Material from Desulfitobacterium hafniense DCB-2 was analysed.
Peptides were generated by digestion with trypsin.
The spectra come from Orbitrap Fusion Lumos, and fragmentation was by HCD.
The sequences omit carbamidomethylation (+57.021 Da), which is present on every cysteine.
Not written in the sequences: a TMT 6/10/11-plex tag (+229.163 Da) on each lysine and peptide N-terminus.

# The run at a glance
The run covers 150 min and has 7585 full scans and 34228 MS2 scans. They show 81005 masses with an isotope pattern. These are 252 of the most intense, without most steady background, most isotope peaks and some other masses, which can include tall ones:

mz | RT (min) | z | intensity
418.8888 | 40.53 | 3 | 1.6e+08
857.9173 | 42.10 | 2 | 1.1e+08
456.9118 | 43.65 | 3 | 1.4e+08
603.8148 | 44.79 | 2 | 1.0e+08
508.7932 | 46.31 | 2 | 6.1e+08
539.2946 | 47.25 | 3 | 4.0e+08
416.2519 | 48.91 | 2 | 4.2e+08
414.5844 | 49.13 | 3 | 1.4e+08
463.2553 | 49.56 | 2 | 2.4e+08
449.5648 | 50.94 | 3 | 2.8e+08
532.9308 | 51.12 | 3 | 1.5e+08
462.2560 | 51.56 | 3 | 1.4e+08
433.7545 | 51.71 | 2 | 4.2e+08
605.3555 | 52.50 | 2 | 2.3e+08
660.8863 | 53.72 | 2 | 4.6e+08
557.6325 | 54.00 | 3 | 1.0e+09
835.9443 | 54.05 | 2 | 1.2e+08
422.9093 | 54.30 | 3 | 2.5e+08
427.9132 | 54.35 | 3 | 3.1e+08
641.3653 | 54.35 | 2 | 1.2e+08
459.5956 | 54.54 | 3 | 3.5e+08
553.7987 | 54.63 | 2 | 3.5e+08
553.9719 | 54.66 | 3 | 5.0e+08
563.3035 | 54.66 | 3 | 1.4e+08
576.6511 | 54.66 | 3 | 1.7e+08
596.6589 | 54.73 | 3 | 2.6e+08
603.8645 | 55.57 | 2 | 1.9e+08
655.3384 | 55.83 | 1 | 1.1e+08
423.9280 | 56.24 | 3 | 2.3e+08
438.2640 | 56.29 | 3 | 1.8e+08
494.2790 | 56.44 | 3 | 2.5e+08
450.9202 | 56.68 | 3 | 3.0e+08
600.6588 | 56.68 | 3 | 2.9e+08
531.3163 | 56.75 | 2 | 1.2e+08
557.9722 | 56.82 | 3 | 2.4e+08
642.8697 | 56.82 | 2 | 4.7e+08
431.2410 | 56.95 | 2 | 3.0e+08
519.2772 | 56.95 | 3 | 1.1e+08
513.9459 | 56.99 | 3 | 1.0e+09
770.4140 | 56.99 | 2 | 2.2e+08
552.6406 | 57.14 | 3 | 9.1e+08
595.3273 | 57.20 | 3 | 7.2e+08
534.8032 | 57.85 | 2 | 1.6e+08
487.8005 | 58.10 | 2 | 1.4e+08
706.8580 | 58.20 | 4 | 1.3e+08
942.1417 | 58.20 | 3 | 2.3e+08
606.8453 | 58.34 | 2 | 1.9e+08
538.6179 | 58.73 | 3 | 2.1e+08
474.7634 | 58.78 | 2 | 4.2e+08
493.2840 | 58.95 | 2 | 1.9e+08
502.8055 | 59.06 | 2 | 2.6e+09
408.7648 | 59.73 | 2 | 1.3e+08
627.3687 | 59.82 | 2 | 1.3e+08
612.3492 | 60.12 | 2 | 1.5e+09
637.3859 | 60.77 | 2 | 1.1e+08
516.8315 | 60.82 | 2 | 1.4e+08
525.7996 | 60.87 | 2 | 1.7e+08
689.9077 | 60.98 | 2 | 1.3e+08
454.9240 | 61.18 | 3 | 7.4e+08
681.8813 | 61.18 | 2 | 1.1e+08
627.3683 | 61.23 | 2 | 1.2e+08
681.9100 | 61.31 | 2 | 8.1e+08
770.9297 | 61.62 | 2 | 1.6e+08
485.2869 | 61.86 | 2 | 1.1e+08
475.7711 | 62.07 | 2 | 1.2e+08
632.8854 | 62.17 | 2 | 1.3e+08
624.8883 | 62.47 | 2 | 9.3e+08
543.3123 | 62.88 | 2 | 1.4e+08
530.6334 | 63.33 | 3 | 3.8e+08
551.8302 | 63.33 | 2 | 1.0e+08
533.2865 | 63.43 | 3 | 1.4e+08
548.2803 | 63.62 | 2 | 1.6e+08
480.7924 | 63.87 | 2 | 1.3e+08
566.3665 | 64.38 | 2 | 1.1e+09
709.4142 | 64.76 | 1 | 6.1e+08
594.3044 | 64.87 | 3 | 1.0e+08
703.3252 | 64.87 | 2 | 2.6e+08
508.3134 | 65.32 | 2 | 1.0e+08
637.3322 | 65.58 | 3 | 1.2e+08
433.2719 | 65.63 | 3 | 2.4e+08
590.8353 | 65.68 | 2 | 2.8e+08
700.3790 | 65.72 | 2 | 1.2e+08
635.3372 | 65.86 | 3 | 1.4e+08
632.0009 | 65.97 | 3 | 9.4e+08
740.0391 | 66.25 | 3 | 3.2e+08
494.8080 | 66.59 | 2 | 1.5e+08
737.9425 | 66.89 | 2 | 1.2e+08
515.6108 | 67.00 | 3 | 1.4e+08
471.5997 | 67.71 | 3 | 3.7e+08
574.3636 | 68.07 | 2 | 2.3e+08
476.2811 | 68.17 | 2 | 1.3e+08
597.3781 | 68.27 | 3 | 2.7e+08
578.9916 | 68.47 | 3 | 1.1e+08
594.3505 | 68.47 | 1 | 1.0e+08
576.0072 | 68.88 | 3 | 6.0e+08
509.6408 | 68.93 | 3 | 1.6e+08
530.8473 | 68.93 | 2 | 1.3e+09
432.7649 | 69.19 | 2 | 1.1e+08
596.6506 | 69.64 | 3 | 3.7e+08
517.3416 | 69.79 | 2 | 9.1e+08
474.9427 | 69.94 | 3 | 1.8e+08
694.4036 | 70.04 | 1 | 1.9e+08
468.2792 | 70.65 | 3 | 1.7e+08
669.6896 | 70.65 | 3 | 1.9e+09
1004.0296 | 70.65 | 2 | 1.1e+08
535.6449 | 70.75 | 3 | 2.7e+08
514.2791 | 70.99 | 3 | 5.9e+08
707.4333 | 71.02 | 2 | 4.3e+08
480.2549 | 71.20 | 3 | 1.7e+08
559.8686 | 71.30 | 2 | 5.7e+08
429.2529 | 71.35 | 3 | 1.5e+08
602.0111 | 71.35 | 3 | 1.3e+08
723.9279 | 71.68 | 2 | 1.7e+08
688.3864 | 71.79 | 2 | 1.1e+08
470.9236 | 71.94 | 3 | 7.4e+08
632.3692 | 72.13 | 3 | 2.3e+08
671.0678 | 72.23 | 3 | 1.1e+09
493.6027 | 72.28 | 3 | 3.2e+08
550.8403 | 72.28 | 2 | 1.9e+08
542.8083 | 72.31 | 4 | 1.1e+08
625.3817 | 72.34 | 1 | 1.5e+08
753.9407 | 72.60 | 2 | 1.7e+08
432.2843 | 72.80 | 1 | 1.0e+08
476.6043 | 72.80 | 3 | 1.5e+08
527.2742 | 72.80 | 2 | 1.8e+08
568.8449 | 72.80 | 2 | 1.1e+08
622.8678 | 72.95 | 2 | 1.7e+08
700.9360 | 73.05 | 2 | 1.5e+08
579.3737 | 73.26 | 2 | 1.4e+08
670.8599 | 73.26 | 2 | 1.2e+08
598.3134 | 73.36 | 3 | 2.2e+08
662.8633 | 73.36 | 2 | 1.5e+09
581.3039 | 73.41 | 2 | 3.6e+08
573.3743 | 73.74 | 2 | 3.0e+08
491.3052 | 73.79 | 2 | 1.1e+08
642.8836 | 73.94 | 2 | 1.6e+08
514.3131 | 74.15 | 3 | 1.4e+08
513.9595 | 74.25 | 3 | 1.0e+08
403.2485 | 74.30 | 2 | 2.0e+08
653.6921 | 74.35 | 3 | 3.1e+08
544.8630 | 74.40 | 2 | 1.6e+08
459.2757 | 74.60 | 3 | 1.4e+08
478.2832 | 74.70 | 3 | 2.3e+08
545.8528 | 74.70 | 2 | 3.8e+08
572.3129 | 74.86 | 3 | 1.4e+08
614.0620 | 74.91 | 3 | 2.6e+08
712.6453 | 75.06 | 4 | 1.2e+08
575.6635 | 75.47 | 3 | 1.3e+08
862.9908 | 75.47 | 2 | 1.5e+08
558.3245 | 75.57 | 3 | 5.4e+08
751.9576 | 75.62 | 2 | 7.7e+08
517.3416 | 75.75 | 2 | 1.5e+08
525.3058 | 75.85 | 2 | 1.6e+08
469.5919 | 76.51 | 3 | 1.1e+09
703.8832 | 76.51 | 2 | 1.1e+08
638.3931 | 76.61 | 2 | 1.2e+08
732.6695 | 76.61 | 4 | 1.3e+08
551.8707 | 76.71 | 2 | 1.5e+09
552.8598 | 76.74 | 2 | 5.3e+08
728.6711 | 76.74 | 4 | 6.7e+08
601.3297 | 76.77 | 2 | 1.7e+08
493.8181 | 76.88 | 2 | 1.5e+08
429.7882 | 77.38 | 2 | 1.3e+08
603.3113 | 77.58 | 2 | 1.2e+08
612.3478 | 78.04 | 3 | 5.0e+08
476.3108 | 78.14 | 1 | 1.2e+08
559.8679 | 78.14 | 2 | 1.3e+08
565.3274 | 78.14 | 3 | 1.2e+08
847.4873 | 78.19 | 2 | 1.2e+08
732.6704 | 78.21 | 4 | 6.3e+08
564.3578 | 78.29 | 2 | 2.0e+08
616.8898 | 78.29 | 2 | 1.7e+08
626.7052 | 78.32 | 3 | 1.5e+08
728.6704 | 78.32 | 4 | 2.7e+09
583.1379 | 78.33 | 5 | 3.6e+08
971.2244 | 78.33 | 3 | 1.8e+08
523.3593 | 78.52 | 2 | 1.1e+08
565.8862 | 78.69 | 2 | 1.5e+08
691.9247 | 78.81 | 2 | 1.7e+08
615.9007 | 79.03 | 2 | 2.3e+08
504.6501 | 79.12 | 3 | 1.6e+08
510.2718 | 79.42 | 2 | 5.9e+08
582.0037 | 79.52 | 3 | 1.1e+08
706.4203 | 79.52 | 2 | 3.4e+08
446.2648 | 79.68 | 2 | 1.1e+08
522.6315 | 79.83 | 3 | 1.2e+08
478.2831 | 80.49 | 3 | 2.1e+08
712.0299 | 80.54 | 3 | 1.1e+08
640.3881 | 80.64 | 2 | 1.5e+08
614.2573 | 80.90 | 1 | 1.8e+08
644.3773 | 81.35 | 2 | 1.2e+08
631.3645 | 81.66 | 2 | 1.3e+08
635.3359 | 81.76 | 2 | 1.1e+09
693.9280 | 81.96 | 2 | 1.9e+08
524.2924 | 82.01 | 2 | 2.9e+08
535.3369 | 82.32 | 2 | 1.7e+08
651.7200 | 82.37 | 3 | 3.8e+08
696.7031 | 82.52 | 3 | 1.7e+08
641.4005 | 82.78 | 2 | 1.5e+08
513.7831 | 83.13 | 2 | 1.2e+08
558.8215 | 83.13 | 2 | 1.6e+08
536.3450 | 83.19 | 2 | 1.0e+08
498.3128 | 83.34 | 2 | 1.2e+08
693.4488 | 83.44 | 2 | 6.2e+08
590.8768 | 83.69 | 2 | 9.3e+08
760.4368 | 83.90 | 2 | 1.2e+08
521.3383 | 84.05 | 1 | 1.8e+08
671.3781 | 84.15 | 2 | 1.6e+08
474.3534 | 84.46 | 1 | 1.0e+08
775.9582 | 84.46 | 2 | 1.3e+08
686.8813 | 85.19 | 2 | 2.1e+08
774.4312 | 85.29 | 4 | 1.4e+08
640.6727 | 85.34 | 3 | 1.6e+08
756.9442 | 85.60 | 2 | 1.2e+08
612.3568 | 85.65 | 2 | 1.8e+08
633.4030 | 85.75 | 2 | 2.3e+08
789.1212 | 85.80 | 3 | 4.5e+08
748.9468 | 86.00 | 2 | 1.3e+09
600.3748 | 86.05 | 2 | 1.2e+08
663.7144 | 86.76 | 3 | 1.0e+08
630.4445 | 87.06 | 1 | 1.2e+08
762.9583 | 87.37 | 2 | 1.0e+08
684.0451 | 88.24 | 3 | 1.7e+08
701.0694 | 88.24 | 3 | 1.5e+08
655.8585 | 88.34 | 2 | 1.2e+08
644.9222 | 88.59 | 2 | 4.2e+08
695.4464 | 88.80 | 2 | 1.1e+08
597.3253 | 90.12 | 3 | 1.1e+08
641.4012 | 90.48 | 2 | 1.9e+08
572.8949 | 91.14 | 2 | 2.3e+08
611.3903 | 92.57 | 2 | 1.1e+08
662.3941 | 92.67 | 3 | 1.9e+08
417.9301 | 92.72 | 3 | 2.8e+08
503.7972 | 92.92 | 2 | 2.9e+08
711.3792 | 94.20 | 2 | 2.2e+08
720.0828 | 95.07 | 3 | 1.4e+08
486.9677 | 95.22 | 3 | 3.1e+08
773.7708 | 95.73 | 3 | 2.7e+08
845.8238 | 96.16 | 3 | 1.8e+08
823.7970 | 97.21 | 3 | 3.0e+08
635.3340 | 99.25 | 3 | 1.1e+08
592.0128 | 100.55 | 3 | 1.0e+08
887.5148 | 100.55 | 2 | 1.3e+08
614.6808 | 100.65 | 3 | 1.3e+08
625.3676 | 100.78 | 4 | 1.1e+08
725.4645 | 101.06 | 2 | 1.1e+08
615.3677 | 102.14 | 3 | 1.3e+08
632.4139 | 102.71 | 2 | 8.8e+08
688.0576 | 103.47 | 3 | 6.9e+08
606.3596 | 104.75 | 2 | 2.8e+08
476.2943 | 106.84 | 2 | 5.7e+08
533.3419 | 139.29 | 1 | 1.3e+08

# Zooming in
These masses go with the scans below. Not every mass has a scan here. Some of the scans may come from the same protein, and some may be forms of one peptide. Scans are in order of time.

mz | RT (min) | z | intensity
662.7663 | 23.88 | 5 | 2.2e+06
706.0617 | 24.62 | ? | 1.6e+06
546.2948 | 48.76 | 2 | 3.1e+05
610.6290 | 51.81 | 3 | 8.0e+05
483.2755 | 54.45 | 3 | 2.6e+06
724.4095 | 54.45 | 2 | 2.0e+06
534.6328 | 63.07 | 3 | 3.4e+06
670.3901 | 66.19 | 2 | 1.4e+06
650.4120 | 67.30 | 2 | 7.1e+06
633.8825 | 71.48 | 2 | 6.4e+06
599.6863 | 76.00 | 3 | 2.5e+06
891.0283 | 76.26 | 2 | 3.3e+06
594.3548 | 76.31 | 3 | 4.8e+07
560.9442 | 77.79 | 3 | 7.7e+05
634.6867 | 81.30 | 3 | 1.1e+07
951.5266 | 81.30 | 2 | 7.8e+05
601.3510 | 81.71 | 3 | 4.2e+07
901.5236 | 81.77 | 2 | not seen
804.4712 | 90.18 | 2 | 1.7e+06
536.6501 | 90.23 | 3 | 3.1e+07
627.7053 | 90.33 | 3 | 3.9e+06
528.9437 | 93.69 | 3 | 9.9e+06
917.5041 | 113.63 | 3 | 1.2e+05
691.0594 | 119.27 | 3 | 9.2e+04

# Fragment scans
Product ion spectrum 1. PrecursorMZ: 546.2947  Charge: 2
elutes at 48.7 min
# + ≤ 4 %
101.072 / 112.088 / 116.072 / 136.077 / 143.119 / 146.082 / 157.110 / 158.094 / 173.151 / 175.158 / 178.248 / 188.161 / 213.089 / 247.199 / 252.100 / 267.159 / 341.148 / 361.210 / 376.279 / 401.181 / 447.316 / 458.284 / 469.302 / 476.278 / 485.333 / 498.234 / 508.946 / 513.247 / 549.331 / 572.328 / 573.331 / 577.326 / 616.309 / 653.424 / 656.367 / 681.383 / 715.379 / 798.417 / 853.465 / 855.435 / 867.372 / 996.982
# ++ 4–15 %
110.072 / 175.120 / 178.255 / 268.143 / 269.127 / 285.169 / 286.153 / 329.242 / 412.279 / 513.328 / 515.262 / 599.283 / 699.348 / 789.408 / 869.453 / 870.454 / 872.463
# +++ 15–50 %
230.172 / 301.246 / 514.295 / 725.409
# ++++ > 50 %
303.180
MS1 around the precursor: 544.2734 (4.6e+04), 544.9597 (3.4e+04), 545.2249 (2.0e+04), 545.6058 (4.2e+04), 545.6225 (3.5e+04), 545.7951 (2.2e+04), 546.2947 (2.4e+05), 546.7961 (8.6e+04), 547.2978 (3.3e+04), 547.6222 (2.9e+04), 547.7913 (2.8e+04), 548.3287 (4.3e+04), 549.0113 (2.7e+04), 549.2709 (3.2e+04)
Peptide call: VM[Oxidation]TPDQR (confidence 0.98)
From: Ribosomal silencing factor RsfS (rsfS, B8FUR4)
Fragment matches:
303.180	y2
725.409	b5-CH4SO
301.246	a1
514.295	prec-CH4SO++
230.172	intact tag
175.120	y1
329.242	b1
286.153	y2-NH3
515.262	y4
513.328	b3-CH4SO
789.408	b5
699.348	y6-CH4SO
285.169	y2-H2O
412.279	b2-CH4SO
599.283	y5-NH3
577.326	b3
616.309	y5
498.234	y4-NH3
549.331	a3
158.094	y1-NH3
112.088	imm(R-NH3)
341.148	int PDQ
157.110	y1-H2O
401.181	y3-NH3
476.278	b2
656.367	b4-H2O
101.072	imm(Q)
213.089	int PD
853.465	b6-CH4SO

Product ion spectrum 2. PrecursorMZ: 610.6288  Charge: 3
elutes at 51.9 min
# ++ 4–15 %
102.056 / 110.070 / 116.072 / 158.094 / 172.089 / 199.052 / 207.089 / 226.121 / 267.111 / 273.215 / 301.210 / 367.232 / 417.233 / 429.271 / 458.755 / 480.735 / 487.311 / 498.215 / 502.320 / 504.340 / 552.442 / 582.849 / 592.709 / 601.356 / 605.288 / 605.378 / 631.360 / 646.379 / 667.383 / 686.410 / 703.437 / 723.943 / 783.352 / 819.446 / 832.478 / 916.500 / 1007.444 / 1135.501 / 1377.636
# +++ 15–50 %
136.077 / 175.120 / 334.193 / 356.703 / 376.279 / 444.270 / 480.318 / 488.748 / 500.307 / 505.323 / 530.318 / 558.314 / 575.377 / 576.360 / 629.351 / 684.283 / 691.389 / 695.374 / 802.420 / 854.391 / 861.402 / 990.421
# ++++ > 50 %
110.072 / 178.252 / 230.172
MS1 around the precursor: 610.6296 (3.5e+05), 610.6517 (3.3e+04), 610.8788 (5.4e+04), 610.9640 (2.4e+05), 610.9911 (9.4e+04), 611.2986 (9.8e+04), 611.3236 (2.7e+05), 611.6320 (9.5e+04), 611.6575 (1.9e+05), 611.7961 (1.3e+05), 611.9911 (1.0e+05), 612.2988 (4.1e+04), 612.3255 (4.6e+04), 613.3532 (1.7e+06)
Peptide call: VDNHQH[Oxidation]AVGECYR (confidence 0.90)
From: Valine--tRNA ligase (valS, B8FVG4)
Fragment matches:
110.072	imm(H)
230.172	intact tag
444.270	b2
558.314	b3
684.283	y5
488.748	b6++
175.120	y1
695.374	b4
990.421	y8-NH3
136.077	imm(Y)
854.391	y7
530.318	a3
1007.444	y8
1135.501	y9
158.094	y1-NH3
498.215	y3
102.056	imm(E)
783.352	y6
667.383	a4

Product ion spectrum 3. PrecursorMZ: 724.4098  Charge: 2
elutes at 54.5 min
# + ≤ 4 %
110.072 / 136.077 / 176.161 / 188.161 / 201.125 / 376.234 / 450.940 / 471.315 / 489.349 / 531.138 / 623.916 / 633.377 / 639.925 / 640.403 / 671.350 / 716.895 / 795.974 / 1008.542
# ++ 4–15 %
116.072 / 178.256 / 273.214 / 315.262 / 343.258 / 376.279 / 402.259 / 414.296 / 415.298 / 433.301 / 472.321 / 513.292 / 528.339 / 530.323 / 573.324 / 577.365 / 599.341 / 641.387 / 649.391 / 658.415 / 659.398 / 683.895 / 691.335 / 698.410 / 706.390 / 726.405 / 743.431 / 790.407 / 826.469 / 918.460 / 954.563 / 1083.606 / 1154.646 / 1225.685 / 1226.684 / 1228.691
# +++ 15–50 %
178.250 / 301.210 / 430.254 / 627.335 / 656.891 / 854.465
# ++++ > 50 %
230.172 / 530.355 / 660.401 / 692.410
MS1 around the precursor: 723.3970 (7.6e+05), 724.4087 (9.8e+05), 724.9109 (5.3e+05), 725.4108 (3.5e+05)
Peptide call: AEM[Oxidation]NVQPGK (confidence 0.99)
From: Valine--tRNA ligase (valS, B8FVG4)
Fragment matches:
530.355	y3
692.410	prec-CH4SO++
230.172	intact tag
854.465	b6-CH4SO
627.335	b4-CH4SO
301.210	b1
430.254	b2
376.279	y1
726.405	b5-CH4SO
641.387	y4-NH3
402.259	a2
433.301	y2
273.214	a1
658.415	y4
513.292	b3-CH4SO
918.460	b6
691.335	b4
790.407	b5
1083.606	y8-CH4SO
954.563	y7-CH4SO
1008.542	b8-CH4SO
640.403	y4-H2O

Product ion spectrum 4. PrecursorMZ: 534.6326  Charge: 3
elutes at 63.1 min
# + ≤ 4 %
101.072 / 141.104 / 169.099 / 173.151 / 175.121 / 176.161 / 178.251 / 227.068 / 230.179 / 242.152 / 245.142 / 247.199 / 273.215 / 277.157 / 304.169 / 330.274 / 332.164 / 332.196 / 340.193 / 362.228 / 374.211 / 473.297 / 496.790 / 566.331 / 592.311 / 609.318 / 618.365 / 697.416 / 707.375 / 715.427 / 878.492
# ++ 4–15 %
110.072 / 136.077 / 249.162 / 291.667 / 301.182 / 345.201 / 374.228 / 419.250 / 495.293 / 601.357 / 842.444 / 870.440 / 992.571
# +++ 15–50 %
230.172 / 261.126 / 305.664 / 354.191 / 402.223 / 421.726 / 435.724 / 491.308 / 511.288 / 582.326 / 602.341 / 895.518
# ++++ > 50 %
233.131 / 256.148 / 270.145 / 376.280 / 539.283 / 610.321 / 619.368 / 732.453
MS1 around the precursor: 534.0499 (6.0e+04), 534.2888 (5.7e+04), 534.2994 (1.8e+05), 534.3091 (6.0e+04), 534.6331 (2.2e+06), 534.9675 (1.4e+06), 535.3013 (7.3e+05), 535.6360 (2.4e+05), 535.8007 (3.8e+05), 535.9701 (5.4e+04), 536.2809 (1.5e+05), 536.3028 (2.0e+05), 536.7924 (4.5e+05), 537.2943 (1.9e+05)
Peptide call: DGHAPYLQDK (confidence 0.99)
From: Adenine deaminase (ade, B8FPU4)
Fragment matches:
610.321	b4
539.283	b3
619.368	y3
270.145	b3++
376.280	y1
233.131	int PY-CO
732.453	y4
491.308	y2
305.664	b4++
511.288	a3
230.172	intact tag
402.223	b2
261.126	int PY
582.326	a4
602.341	y3-NH3
895.518	y5
354.191	b5++
435.724	b6++
110.072	imm(H)
992.571	y6
345.201	b1
136.077	imm(Y)
601.357	y3-H2O
249.162	int YL-CO
870.440	b6
842.444	a6
374.228	a2
301.182	y3-H2O++
374.211	int PYL
169.099	int AP
715.427	y4-NH3
496.790	y6++
332.164	int APY
878.492	y5-NH3
141.104	int AP-CO
592.311	b4-H2O
242.152	int LQ
277.157	int YL
707.375	b5
473.297	y2-H2O
101.072	imm(Q)

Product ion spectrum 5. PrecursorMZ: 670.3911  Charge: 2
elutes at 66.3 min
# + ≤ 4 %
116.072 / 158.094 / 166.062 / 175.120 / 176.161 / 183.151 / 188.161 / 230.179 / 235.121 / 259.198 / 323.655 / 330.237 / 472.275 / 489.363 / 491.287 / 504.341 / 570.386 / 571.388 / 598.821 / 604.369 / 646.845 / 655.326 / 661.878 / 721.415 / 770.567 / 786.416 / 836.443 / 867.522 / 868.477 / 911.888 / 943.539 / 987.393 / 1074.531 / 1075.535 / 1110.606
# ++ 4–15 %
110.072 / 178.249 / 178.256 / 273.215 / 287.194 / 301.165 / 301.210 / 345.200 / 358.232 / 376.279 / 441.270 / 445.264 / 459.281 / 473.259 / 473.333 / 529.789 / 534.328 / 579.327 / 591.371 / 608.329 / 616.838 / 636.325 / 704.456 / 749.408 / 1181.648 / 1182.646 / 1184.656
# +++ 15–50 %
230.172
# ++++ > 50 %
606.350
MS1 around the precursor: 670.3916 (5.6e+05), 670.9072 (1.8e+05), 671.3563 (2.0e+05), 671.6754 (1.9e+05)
Peptide call: DQYLSQK (confidence 0.99)
From: TraB family protein (Dhaf_2666, B8FW80)
Fragment matches:
230.172	intact tag
376.279	y1
345.200	b1
636.325	b3
591.371	y3
473.259	b2
749.408	b4
608.329	a3
704.456	y4
445.264	a2
661.878	prec-NH3++
836.443	b5
504.341	y2
721.415	a4
867.522	y5

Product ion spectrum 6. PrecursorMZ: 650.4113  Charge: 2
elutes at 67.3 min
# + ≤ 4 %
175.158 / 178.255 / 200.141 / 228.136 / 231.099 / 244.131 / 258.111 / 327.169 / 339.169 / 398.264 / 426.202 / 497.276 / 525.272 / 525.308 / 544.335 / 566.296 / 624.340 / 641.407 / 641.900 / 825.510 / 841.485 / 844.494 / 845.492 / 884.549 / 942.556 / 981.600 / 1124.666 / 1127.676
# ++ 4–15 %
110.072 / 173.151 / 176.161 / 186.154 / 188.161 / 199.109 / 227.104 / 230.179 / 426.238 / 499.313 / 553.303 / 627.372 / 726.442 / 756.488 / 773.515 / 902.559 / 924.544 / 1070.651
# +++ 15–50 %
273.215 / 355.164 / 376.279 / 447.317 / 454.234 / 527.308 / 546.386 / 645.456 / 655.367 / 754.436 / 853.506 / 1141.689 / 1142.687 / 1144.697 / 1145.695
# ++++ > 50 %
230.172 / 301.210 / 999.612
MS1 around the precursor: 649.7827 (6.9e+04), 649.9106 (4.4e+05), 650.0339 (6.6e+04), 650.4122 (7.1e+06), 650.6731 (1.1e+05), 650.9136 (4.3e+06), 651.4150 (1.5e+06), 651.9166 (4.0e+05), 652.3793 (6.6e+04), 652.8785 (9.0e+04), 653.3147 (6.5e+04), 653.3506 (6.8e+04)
Peptide call: APEQVVAK (confidence 0.99)
From: Valine--tRNA ligase (valS, B8FVG4)
Fragment matches:
230.172	intact tag
999.612	y7
301.210	b1
273.215	a1
447.317	y2
546.386	y3
355.164	int PEQ
376.279	y1
655.367	b4
754.436	b5
645.456	y4
853.506	b6
454.234	int PEQV
527.308	b3
773.515	y5
227.104	int PE
726.442	a5
924.544	b7
902.559	y6
627.372	a4
199.109	int PE-CO
553.303	int PEQVV
499.313	a3
756.488	y5-NH3
258.111	int EQ
825.510	a6
641.900	prec-NH3++
624.340	int PEQVVA
398.264	b2
228.136	int QV
200.141	int QV-CO
981.600	y7-H2O
641.407	prec-H2O++
884.549	y6-H2O

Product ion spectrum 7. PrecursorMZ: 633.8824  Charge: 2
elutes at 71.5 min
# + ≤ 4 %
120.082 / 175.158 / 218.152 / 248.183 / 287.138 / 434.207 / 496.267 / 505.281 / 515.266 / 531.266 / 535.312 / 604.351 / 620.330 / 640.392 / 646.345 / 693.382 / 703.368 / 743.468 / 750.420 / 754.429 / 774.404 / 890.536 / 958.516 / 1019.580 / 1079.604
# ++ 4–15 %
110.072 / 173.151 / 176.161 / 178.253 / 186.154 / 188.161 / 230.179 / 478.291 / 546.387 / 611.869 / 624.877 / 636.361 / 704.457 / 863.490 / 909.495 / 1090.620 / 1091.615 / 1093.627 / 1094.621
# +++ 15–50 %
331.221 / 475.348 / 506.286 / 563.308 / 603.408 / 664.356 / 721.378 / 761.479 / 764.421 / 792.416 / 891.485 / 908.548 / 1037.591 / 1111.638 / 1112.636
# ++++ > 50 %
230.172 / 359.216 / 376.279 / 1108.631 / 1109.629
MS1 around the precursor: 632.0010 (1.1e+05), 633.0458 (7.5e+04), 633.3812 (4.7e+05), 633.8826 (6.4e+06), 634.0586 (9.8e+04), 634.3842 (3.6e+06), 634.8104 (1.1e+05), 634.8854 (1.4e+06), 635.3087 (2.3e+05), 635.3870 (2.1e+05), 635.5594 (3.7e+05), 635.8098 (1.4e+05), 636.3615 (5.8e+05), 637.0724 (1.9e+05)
Peptide call: EFGTGAVK (confidence 0.99)
From: Valine--tRNA ligase (valS, B8FVG4)
Fragment matches:
230.172	intact tag
359.216	b1
376.279	y1
792.416	b6
908.548	y7
331.221	a1
721.378	b5
761.479	y6
891.485	b7
603.408	y4
475.348	y2
506.286	b2
563.308	b3
764.421	a6
664.356	b4
478.291	a2
704.457	y5
636.361	a4
546.387	y3
624.877	prec-H2O++
863.490	a7
120.082	imm(F)
287.138	int GTGA
703.368	b5-H2O
890.536	y7-H2O
774.404	b6-H2O
646.345	b4-H2O
743.468	y6-H2O
535.312	a3
693.382	a5

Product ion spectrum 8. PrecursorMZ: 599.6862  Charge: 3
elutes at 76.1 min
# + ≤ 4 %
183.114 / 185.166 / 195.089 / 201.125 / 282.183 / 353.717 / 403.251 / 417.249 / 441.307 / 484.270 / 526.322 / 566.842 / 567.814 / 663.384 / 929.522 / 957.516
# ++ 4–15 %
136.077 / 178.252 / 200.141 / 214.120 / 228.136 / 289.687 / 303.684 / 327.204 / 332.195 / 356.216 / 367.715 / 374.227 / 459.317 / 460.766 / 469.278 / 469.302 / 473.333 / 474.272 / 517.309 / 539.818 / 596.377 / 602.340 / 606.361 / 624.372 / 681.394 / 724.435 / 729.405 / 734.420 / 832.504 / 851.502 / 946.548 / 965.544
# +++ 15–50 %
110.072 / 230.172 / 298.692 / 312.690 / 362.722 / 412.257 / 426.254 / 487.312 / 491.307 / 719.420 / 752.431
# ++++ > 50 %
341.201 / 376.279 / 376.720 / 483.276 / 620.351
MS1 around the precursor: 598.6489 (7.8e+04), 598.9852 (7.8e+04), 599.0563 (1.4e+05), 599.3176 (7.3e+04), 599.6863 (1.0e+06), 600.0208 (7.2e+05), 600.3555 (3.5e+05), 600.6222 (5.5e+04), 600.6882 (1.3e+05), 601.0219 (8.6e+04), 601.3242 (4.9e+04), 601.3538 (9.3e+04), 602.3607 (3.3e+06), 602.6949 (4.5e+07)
Peptide call: unassigned

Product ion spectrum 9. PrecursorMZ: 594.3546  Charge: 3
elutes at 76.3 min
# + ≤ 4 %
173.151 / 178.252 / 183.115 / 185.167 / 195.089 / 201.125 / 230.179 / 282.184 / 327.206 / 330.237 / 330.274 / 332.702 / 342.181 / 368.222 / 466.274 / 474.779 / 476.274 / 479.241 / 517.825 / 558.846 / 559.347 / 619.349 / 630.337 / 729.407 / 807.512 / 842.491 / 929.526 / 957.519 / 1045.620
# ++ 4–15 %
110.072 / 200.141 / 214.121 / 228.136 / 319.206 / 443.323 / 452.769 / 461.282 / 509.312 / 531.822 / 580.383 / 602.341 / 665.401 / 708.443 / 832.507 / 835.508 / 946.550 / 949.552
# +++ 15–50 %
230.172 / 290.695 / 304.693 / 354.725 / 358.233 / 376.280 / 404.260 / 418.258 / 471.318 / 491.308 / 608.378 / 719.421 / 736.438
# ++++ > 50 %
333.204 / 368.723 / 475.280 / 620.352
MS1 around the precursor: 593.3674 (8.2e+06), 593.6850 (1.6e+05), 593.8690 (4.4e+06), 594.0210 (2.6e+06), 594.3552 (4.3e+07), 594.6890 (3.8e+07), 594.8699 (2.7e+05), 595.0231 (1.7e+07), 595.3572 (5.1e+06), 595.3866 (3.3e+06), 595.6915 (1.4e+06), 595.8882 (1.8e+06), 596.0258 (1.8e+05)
Peptide call: QLHGAVNLVEDK (confidence 0.99)
From: Ribosomal silencing factor RsfS (rsfS, B8FUR4)
Fragment matches:
333.204	b4++
368.723	b5++
620.352	y3
475.280	b7++
719.421	y4
304.693	b3++
376.280	y1
471.318	b2
491.308	y2
418.258	b6++
230.172	intact tag
358.233	b1
736.438	b5
608.378	b3
110.072	imm(H)
531.822	b8++
665.401	b4
946.550	y6
832.507	y5
602.341	y3-H2O
949.552	b7
200.141	int NL-CO
835.508	b6
214.121	int VN
443.323	a2
580.383	a3
228.136	int NL
708.443	a5
330.237	a1
327.206	int VNL
929.526	y6-NH3
1045.620	y7
466.274	b7-H2O++
807.512	a6
195.089	int HG
342.181	int GAVN

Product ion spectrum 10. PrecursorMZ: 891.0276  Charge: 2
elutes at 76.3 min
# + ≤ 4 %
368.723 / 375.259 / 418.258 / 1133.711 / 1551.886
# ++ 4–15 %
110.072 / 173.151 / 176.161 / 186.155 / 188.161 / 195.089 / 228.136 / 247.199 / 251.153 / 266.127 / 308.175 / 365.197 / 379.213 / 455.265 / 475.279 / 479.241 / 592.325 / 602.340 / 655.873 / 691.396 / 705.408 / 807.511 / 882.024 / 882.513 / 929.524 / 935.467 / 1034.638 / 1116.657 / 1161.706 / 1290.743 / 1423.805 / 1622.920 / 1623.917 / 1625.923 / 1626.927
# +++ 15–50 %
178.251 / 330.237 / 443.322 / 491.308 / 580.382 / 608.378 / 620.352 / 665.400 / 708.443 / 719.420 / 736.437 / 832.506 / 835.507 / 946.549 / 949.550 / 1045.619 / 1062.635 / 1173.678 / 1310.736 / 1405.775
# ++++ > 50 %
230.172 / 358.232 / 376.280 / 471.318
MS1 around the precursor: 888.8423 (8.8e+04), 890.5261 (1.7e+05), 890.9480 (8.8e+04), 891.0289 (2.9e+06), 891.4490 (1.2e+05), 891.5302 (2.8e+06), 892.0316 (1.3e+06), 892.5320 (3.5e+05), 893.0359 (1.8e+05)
Same neutral mass as scan 9, in a different charge state and at about the same time. Shared peaks include that scan's b7++, y1, y2, y3, y4, y5, y6 and y7.
Peptide call: QLHGAVNLVEDK (confidence 0.99)
From: Ribosomal silencing factor RsfS (rsfS, B8FUR4)
Fragment matches:
230.172	intact tag
358.232	b1
376.280	y1
471.318	b2
1173.678	y9
665.400	b4
608.378	b3
949.550	b7
330.237	a1
620.352	y3
946.549	y6
736.437	b5
835.507	b6
719.420	y4
1045.619	y7
1062.635	b8
1310.736	y10
580.382	a3
443.322	a2
1405.775	b11
491.308	y2
708.443	a5
832.506	y5
1116.657	y8
1161.706	b9
110.072	imm(H)
807.511	a6
308.175	int LHG
1034.638	a8
365.197	int HGAV
475.279	b7++
251.153	int LH
195.089	int HG
228.136	int NL
379.213	int LHGA
266.127	int HGA
655.873	y10++
882.513	prec-NH3++
882.024	prec-H2O++
602.340	y3-H2O
1290.743	b10
929.524	y6-NH3
418.258	b6++
1133.711	a9

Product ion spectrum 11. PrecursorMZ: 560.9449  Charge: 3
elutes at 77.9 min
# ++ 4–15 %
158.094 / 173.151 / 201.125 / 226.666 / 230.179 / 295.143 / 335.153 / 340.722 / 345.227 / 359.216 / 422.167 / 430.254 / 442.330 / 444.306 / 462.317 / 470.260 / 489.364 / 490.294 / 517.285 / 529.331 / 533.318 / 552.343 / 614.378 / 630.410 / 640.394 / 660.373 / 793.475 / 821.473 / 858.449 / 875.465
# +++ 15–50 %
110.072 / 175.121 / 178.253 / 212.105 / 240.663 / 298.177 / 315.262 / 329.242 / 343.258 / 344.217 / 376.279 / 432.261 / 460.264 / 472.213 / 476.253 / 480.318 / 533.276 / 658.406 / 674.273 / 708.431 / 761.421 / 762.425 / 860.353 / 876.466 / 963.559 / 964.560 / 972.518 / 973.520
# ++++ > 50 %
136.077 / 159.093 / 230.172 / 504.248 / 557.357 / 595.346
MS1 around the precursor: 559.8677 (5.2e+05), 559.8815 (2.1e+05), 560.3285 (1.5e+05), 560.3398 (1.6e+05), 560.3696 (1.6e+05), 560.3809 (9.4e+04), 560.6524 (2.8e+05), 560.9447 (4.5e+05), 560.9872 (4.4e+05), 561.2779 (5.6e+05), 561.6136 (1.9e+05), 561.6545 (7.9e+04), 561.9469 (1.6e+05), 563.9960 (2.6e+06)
Peptide call: VIDTYWSDHCR (confidence 0.99)
From: Phosphoribosylformylglycinamidine synthase (Dhaf_1471, B8FNZ8)
Fragment matches:
230.172	intact tag
159.093	imm(W)
136.077	imm(Y)
557.357	b3
472.213	y3
658.406	b4
110.072	imm(H)
175.121	y1
674.273	y5
860.353	y6
329.242	b1
821.473	b5
793.475	a5
335.153	y2
640.394	b4-H2O
442.330	b2
630.410	a4
158.094	y1-NH3
422.167	y6-NH3++
Looks chimeric with: LHDIPNTVESAVR, 3+, precursor 560.65. Ions: y3 345.227, y4 432.261, b2 480.318, b3 595.346, y6 660.373, b4 708.431, y7 761.421, y8 875.465, y9 972.518

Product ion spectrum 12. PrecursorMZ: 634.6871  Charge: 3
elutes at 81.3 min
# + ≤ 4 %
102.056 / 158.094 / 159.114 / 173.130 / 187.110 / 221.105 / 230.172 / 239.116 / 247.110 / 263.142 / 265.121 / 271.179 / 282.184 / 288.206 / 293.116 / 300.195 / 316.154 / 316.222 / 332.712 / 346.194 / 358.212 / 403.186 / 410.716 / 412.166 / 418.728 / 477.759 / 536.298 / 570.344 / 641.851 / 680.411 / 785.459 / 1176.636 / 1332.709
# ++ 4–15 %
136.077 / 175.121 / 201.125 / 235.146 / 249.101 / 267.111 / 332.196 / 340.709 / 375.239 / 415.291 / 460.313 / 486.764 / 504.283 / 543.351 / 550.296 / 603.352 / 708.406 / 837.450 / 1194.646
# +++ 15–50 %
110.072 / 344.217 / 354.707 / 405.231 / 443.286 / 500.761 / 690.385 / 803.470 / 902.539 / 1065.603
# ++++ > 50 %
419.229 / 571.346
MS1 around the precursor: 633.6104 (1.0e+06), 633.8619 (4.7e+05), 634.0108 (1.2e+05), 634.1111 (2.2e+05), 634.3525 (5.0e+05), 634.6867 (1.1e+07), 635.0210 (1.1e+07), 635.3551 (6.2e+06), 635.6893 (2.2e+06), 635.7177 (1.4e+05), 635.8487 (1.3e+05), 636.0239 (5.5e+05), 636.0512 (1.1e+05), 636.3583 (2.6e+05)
Peptide call: NVQHEYVLSVESLR (confidence 0.99)
From: Binding-protein-dependent transport systems inner membrane component (Dhaf_2658, B8FW72)
Fragment matches:
571.346	b3
419.229	b5++
110.072	imm(H)
803.470	y7
354.707	b4++
690.385	y6
1065.603	y9
443.286	b2
902.539	y8
500.761	b6++
344.217	b1
175.121	y1
375.239	y3
1194.646	y10
708.406	b4
543.351	a3
415.291	a2
603.352	y5
136.077	imm(Y)
504.283	y4
267.111	int HE
837.450	b5
249.101	int HE-H2O
235.146	int YV-CO
201.125	int LS
550.296	b7++
265.121	int EY-CO
680.411	a4
271.179	y2-NH3
358.212	y3-NH3
230.172	intact tag
158.094	y1-NH3
282.184	int VLS-H2O
173.130	int LS-CO
346.194	b4-NH3++
316.154	int SVE
293.116	int EY
263.142	int YV
159.114	int SV-CO
187.110	int SV
785.459	y7-H2O
410.716	b5-NH3++
239.116	int HE-CO
1176.636	y10-H2O
102.056	imm(E)
288.206	y2
300.195	int VLS
316.222	a1
403.186	int SVES

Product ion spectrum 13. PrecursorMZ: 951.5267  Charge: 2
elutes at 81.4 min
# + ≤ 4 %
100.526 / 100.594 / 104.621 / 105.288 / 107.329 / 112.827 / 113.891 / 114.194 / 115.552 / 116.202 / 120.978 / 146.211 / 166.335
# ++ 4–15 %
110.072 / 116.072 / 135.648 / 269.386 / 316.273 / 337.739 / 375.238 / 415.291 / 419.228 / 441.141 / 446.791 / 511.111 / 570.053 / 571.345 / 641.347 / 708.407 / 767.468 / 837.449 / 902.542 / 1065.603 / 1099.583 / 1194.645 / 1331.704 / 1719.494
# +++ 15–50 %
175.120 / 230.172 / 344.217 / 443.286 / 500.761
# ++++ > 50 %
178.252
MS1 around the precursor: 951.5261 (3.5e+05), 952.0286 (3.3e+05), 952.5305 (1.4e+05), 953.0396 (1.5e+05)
Same neutral mass as scan 12, in a different charge state and at about the same time. Shared peaks include scan 12's b3, b4, b5, y1, y3, y8, y9 and y10.
Peptide call: NVQHEYVLSVESLR (confidence 0.99)
From: Binding-protein-dependent transport systems inner membrane component (Dhaf_2658, B8FW72)
Fragment matches:
230.172	intact tag
344.217	b1
175.120	y1
443.286	b2
1331.704	y11
1065.603	y9
571.345	b3
375.238	y3
415.291	a2
837.449	b5
1194.645	y10
1099.583	b7
641.347	b9-H2O++
708.407	b4
902.542	y8
110.072	imm(H)

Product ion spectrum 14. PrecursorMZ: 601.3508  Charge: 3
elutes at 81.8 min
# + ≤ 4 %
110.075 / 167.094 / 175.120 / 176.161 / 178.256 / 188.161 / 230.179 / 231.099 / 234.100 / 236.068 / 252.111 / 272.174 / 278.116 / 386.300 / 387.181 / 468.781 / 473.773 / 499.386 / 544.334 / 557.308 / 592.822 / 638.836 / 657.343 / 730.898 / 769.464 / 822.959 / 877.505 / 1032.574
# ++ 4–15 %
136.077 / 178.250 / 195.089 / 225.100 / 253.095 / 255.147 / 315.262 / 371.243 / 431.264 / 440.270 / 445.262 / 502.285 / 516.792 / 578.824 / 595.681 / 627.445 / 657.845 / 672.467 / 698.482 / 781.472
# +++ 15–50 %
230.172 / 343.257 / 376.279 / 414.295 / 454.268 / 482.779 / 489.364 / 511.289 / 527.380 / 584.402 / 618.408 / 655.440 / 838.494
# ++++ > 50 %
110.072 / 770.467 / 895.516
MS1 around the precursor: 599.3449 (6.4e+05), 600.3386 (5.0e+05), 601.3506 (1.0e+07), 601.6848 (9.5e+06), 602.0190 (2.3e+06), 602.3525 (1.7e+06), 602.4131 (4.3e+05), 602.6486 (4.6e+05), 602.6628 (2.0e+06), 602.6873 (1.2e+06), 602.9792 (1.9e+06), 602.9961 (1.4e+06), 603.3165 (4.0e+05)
Peptide call: IALGADHGGYELK (confidence 0.99)
From: Sugar-phosphate isomerase, RpiB/LacA/LacB family (Dhaf_4828, B8FZ71)
Fragment matches:
770.467	b6
110.072	imm(H)
895.516	y6
230.172	intact tag
376.279	y1
489.364	y2
838.494	y5
414.295	b2
584.402	b4
618.408	y3
511.289	b9++
482.779	b8++
454.268	b7++
527.380	b3
343.257	b1
655.440	b5
781.472	y4
315.262	a1
195.089	int HG
516.792	y7++
136.077	imm(Y)
225.100	int DH-CO
657.845	b11++ iso1
445.262	b7-H2O++
253.095	int DH
502.285	b9-H2O++
627.445	a5
657.343	b11++
473.773	b8-H2O++
252.111	int HGG
592.822	b10++
386.300	a2
1032.574	y7
167.094	int HG-CO
499.386	a3
877.505	y6-H2O
278.116	int GGY

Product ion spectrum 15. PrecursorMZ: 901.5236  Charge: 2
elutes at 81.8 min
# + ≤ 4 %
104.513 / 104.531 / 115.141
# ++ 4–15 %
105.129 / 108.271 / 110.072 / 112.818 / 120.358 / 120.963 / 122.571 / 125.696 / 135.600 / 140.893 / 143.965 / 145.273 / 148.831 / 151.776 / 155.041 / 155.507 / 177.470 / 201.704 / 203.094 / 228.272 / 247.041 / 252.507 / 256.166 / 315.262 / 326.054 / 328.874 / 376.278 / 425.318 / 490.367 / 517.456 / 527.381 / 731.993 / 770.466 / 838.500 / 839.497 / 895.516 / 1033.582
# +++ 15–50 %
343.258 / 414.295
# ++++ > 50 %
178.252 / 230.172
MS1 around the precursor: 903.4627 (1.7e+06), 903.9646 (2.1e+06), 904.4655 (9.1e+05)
Same neutral mass as scan 14, at another charge and at about the same time. Shared peaks include scan 14's b1, b2, b3, b6, y1, y5 and y6.
Peptide call: IALGADHGGYELK (confidence 0.99)
From: Sugar-phosphate isomerase, RpiB/LacA/LacB family (Dhaf_4828, B8FZ71)
Fragment matches:
230.172	intact tag
343.258	b1
414.295	b2
770.466	b6
527.381	b3
895.516	y6
315.262	a1
110.072	imm(H)
838.500	y5
376.278	y1

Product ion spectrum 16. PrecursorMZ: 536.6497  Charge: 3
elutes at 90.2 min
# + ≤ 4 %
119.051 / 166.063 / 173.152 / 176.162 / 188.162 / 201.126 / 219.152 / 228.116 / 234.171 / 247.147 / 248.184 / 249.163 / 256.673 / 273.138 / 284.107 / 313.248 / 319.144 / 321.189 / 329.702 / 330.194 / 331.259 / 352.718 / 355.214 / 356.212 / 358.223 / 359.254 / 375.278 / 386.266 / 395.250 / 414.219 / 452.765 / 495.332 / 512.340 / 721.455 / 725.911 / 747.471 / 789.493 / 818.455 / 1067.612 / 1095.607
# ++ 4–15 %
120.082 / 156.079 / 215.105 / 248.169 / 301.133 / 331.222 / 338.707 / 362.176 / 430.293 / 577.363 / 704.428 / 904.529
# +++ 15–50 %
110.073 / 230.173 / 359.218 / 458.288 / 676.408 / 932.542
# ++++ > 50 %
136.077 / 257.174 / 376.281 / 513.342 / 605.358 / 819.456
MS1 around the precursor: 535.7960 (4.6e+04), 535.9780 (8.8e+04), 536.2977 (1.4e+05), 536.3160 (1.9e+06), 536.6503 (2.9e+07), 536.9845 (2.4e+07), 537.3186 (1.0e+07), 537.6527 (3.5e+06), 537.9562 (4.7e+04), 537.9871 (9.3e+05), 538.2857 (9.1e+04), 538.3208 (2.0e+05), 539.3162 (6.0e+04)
Peptide call: EVFVDLYHK (confidence 0.99)
From: Valine--tRNA ligase (valS, B8FVG4)
Fragment matches:
376.281	y1
819.456	b5
257.174	y2++
513.342	y2
605.358	b3
136.077	imm(Y)
458.288	b2
230.173	intact tag
110.073	imm(H)
359.218	b1
676.408	y3
932.542	b6
704.428	b4
338.707	y3++
120.082	imm(F)
430.293	a2
301.133	int YH
331.222	a1
577.363	a3
215.105	int VD
904.529	y5
362.176	int FVD
395.250	y4++
273.138	int YH-CO
1095.607	b7
219.152	int VF-CO
495.332	y2-H2O
789.493	y4
247.147	int VF
359.254	y1-NH3
1067.612	a7
330.194	y3-NH3++
452.765	y5++
414.219	int LYH

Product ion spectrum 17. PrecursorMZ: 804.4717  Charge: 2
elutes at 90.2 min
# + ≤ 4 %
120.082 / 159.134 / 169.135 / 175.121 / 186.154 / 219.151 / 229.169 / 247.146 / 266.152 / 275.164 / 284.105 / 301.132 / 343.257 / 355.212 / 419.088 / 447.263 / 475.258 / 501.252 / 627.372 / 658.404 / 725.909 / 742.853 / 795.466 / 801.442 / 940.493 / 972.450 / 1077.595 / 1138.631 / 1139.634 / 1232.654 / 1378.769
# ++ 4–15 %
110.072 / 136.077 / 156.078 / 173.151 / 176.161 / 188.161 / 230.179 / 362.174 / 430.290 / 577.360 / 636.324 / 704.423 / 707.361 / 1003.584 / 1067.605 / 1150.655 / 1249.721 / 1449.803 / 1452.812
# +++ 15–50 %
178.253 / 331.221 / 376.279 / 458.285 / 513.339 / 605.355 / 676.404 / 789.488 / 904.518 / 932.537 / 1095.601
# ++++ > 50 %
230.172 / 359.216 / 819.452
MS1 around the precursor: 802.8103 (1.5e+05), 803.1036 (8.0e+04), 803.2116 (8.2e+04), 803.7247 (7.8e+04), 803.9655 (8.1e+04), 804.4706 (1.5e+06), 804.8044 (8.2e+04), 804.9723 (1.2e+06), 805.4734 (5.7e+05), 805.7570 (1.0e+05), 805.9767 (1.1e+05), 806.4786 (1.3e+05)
The same neutral mass as scan 16, in a different charge state and at about the same time. Shared peaks include scan 16's b5, b6, b7, y1, y2, y3, y4 and y5.
Peptide call: EVFVDLYHK (confidence 0.99)
From: Valine--tRNA ligase (valS, B8FVG4)
Fragment matches:
819.452	b5
359.216	b1
230.172	intact tag
513.339	y2
376.279	y1
458.285	b2
605.355	b3
932.537	b6
1095.601	b7
789.488	y4
331.221	a1
676.404	y3
904.518	y5
110.072	imm(H)
704.423	b4
1150.655	y7
430.290	a2
1249.721	y8
577.360	a3
1067.605	a7
1003.584	y6
362.174	int FVD
136.077	imm(Y)
219.151	int VF-CO
247.146	int VF
120.082	imm(F)
301.132	int YH
475.258	int FVDL
1232.654	b8
795.466	prec-H2O++
801.442	b5-H2O
1077.595	b7-H2O

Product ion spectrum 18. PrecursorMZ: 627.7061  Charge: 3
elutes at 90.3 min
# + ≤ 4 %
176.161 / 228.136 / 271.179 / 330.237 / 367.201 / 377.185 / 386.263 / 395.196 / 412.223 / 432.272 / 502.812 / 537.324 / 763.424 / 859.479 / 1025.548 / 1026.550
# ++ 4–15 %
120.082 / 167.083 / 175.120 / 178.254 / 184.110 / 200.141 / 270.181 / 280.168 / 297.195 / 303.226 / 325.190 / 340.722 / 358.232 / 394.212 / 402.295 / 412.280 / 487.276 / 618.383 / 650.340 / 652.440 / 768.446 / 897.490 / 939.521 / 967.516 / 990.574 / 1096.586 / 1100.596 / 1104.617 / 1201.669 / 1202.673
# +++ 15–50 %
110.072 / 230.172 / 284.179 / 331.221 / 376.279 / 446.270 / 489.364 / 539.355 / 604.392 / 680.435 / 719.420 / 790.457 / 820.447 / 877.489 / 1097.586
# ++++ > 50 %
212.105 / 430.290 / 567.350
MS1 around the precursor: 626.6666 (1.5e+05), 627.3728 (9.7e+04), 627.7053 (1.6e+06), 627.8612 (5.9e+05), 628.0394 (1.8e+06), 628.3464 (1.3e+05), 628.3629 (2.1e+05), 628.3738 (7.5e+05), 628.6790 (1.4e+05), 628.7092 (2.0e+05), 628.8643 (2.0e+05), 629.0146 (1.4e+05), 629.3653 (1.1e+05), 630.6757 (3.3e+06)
Peptide call: TVHLPNLSADDLK (confidence 0.99)
From: Adenine deaminase (ade, B8FPU4)
Fragment matches:
567.350	b3
430.290	b2
212.105	int PN
680.435	b4
489.364	y2
877.489	y6
376.279	y1
230.172	intact tag
284.179	b3++
539.355	a3
790.457	y5
719.420	y4
604.392	y3
331.221	b1
110.072	imm(H)
446.270	b6++
184.110	int PN-CO
325.190	int LPN
652.440	a4
402.295	a2
990.574	y7
340.722	b4++
487.276	y7-NH3++
1104.617	y8
412.280	b2-H2O
303.226	a1
1202.673	y9 iso1
1201.669	y9
200.141	int NL-CO
859.479	y6-H2O
537.324	b8-H2O++
502.812	b7++
412.223	int PNLS
228.136	int NL

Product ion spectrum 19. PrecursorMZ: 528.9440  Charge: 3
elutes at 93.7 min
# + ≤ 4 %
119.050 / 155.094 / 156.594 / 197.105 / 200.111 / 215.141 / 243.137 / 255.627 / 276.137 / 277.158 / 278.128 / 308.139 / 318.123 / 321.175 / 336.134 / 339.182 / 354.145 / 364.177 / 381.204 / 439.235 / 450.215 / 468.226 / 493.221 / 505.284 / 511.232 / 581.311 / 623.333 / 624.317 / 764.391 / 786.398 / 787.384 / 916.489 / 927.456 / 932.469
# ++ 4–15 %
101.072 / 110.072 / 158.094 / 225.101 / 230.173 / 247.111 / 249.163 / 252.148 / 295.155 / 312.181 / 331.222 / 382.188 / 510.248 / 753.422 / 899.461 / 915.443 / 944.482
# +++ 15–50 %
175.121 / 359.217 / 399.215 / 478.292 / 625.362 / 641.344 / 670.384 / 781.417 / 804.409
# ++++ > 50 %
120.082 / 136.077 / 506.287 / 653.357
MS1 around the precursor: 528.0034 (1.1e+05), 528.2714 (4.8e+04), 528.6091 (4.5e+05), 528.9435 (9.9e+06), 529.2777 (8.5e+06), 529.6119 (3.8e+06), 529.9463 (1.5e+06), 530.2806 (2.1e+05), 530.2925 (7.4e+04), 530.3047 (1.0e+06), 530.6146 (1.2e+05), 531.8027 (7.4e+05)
Peptide call: EFFQYLESHR (confidence 0.99)
From: GCN5-related N-acetyltransferase (Dhaf_3246, B8G1L2)
Fragment matches:
506.287	b2
653.357	b3
136.077	imm(Y)
120.082	imm(F)
781.417	b4
641.344	y5
359.217	b1
399.215	y3
804.409	y6
175.121	y1
625.362	a3
478.292	a2
753.422	a4
510.248	y4-H2O
944.482	b5
101.072	imm(Q)
225.101	int SH
915.443	y7-NH3
110.072	imm(H)
331.222	a1
230.173	intact tag
382.188	y3-NH3
295.155	y2-NH3
312.181	y2
249.163	int YL-CO
158.094	y1-NH3
932.469	y7
624.317	y5-NH3
511.232	y4-NH3
336.134	int ESH-H2O
255.627	y4-H2O++
927.456	b5-NH3
916.489	a5
787.384	y6-NH3
354.145	int ESH
197.105	int SH-CO
215.141	int LE-CO
786.398	y6-H2O
623.333	y5-H2O
276.137	int FQ
243.137	int LE
321.175	y5++
381.204	y3-H2O
277.158	int YL
200.111	y3++
764.391	b4-NH3
156.594	y2++

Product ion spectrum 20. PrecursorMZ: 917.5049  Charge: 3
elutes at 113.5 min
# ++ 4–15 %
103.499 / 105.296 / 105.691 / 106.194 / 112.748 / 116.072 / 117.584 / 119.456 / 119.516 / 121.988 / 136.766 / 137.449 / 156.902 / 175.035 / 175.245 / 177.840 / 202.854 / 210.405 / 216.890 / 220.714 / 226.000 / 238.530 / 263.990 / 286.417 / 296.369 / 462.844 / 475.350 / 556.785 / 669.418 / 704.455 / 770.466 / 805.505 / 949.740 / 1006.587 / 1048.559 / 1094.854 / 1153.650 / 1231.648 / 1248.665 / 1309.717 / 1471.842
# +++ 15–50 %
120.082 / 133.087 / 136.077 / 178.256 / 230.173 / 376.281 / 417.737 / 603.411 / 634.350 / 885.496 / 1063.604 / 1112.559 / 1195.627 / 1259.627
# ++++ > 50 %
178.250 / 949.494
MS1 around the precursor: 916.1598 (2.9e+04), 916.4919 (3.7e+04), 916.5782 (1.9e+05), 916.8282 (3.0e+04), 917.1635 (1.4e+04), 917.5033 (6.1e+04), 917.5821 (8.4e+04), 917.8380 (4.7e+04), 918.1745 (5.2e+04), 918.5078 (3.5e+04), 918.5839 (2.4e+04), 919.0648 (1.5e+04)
Peptide call: GISM[Oxidation]VTDYFLITTGNSTTQVK (confidence 0.99)
From: Ribosomal silencing factor RsfS (rsfS, B8FUR4)
Fragment matches:
949.494	b7
136.077	imm(Y)
1112.559	b8
376.281	y1
230.173	intact tag
1259.627	b9
1063.604	y8
885.496	b7-CH4SO
120.082	imm(F)
634.350	b4
603.411	y3
1195.627	b9-CH4SO
805.505	y5
704.455	y4
1048.559	b8-CH4SO
475.350	y2
770.466	b6-CH4SO
669.418	b5-CH4SO
1248.665	y10-NH3
1006.587	y7

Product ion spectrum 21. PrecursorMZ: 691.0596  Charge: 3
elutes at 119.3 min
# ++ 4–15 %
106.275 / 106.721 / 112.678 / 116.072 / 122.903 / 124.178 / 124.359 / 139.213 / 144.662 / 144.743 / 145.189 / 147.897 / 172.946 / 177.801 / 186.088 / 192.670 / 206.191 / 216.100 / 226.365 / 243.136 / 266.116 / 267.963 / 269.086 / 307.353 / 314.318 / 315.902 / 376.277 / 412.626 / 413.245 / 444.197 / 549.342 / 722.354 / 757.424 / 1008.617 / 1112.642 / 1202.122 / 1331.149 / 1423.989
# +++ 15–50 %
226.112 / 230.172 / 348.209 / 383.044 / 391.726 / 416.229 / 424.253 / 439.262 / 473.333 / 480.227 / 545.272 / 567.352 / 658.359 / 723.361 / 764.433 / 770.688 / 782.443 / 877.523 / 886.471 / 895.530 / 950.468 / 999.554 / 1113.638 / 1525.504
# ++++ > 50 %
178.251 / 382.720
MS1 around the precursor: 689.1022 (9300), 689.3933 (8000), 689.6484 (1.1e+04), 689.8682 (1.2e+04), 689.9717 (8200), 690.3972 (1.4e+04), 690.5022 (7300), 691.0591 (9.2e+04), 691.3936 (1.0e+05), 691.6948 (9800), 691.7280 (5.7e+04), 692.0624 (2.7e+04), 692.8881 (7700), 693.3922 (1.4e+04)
Peptide call: HTVQSILLEVLEGTM[Oxidation]R (confidence 0.99)
From: Valine--tRNA ligase (valS, B8FVG4)
Fragment matches:
382.720	b5-H2O++
764.433	b5-H2O
567.352	b3
439.262	b6-H2O++
391.726	b5++
230.172	intact tag
658.359	y6-CH4SO
886.471	y8-CH4SO
782.443	b5
895.530	b6
416.229	y4-CH4SO
348.209	b4++
999.554	y9-CH4SO
950.468	y8
877.523	b6-H2O
1113.638	y10-CH4SO iso1
545.272	y5-CH4SO
480.227	y4
722.354	y6
757.424	y7-CH4SO
1112.642	y10-CH4SO
1008.617	b7
549.342	b3-H2O

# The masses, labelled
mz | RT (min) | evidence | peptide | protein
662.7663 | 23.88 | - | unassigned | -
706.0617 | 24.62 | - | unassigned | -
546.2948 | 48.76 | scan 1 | VM[Oxidation]TPDQR | rsfS
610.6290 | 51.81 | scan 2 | VDNHQH[Oxidation]AVGECYR | valS
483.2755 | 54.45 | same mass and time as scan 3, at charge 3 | AEM[Oxidation]NVQPGK | valS
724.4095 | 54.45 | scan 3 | AEM[Oxidation]NVQPGK | valS
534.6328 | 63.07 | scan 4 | DGHAPYLQDK | ade
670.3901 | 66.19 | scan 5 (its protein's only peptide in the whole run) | DQYLSQK | TraB family protein (B8FW80) (rests on one peptide)
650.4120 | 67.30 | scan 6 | APEQVVAK | valS
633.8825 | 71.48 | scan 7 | EFGTGAVK | valS
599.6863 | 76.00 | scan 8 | unassigned | -
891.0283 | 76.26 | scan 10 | QLHGAVNLVEDK | rsfS
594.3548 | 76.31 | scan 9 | QLHGAVNLVEDK | rsfS
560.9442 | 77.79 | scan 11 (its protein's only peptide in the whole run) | VIDTYWSDHCR | Phosphoribosylformylglycinamidine synthase (B8FNZ8) (rests on one peptide)
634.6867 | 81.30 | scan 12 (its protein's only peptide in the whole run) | NVQHEYVLSVESLR | Binding-protein-dependent transport systems inner membrane component (B8FW72) (rests on one peptide)
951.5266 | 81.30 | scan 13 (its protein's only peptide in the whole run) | NVQHEYVLSVESLR | Binding-protein-dependent transport systems inner membrane component (B8FW72) (rests on one peptide)
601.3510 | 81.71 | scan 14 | IALGADHGGYELK | Sugar-phosphate isomerase, RpiB/LacA/LacB family (B8FZ71)
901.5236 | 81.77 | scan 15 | IALGADHGGYELK | Sugar-phosphate isomerase, RpiB/LacA/LacB family (B8FZ71)
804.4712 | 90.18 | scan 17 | EVFVDLYHK | valS
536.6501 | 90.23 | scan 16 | EVFVDLYHK | valS
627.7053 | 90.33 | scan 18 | TVHLPNLSADDLK | ade
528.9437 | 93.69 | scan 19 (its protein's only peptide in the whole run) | EFFQYLESHR | GCN5-related N-acetyltransferase (B8G1L2) (rests on one peptide)
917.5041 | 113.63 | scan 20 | GISM[Oxidation]VTDYFLITTGNSTTQVK | rsfS
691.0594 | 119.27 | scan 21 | HTVQSILLEVLEGTM[Oxidation]R | valS

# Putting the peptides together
- Scans 1, 9, 10 and 20: 3 peptides of Ribosomal silencing factor RsfS (rsfS, B8FUR4). These scans cover residues 6-17, 29-49 and 89-95 of its 112 residues.
- Scans 2, 3, 6, 7, 16, 17 and 21: 6 peptides of Valine--tRNA ligase (valS, B8FVG4). These scans cover residues 160-168, 269-276, 338-350, 667-682, 741-749 and 849-856 of its 881 residues.
- Scans 4 and 18: 2 peptides of Adenine deaminase (ade, B8FPU4). These scans cover residues 196-205 and 367-379 of its 566 residues.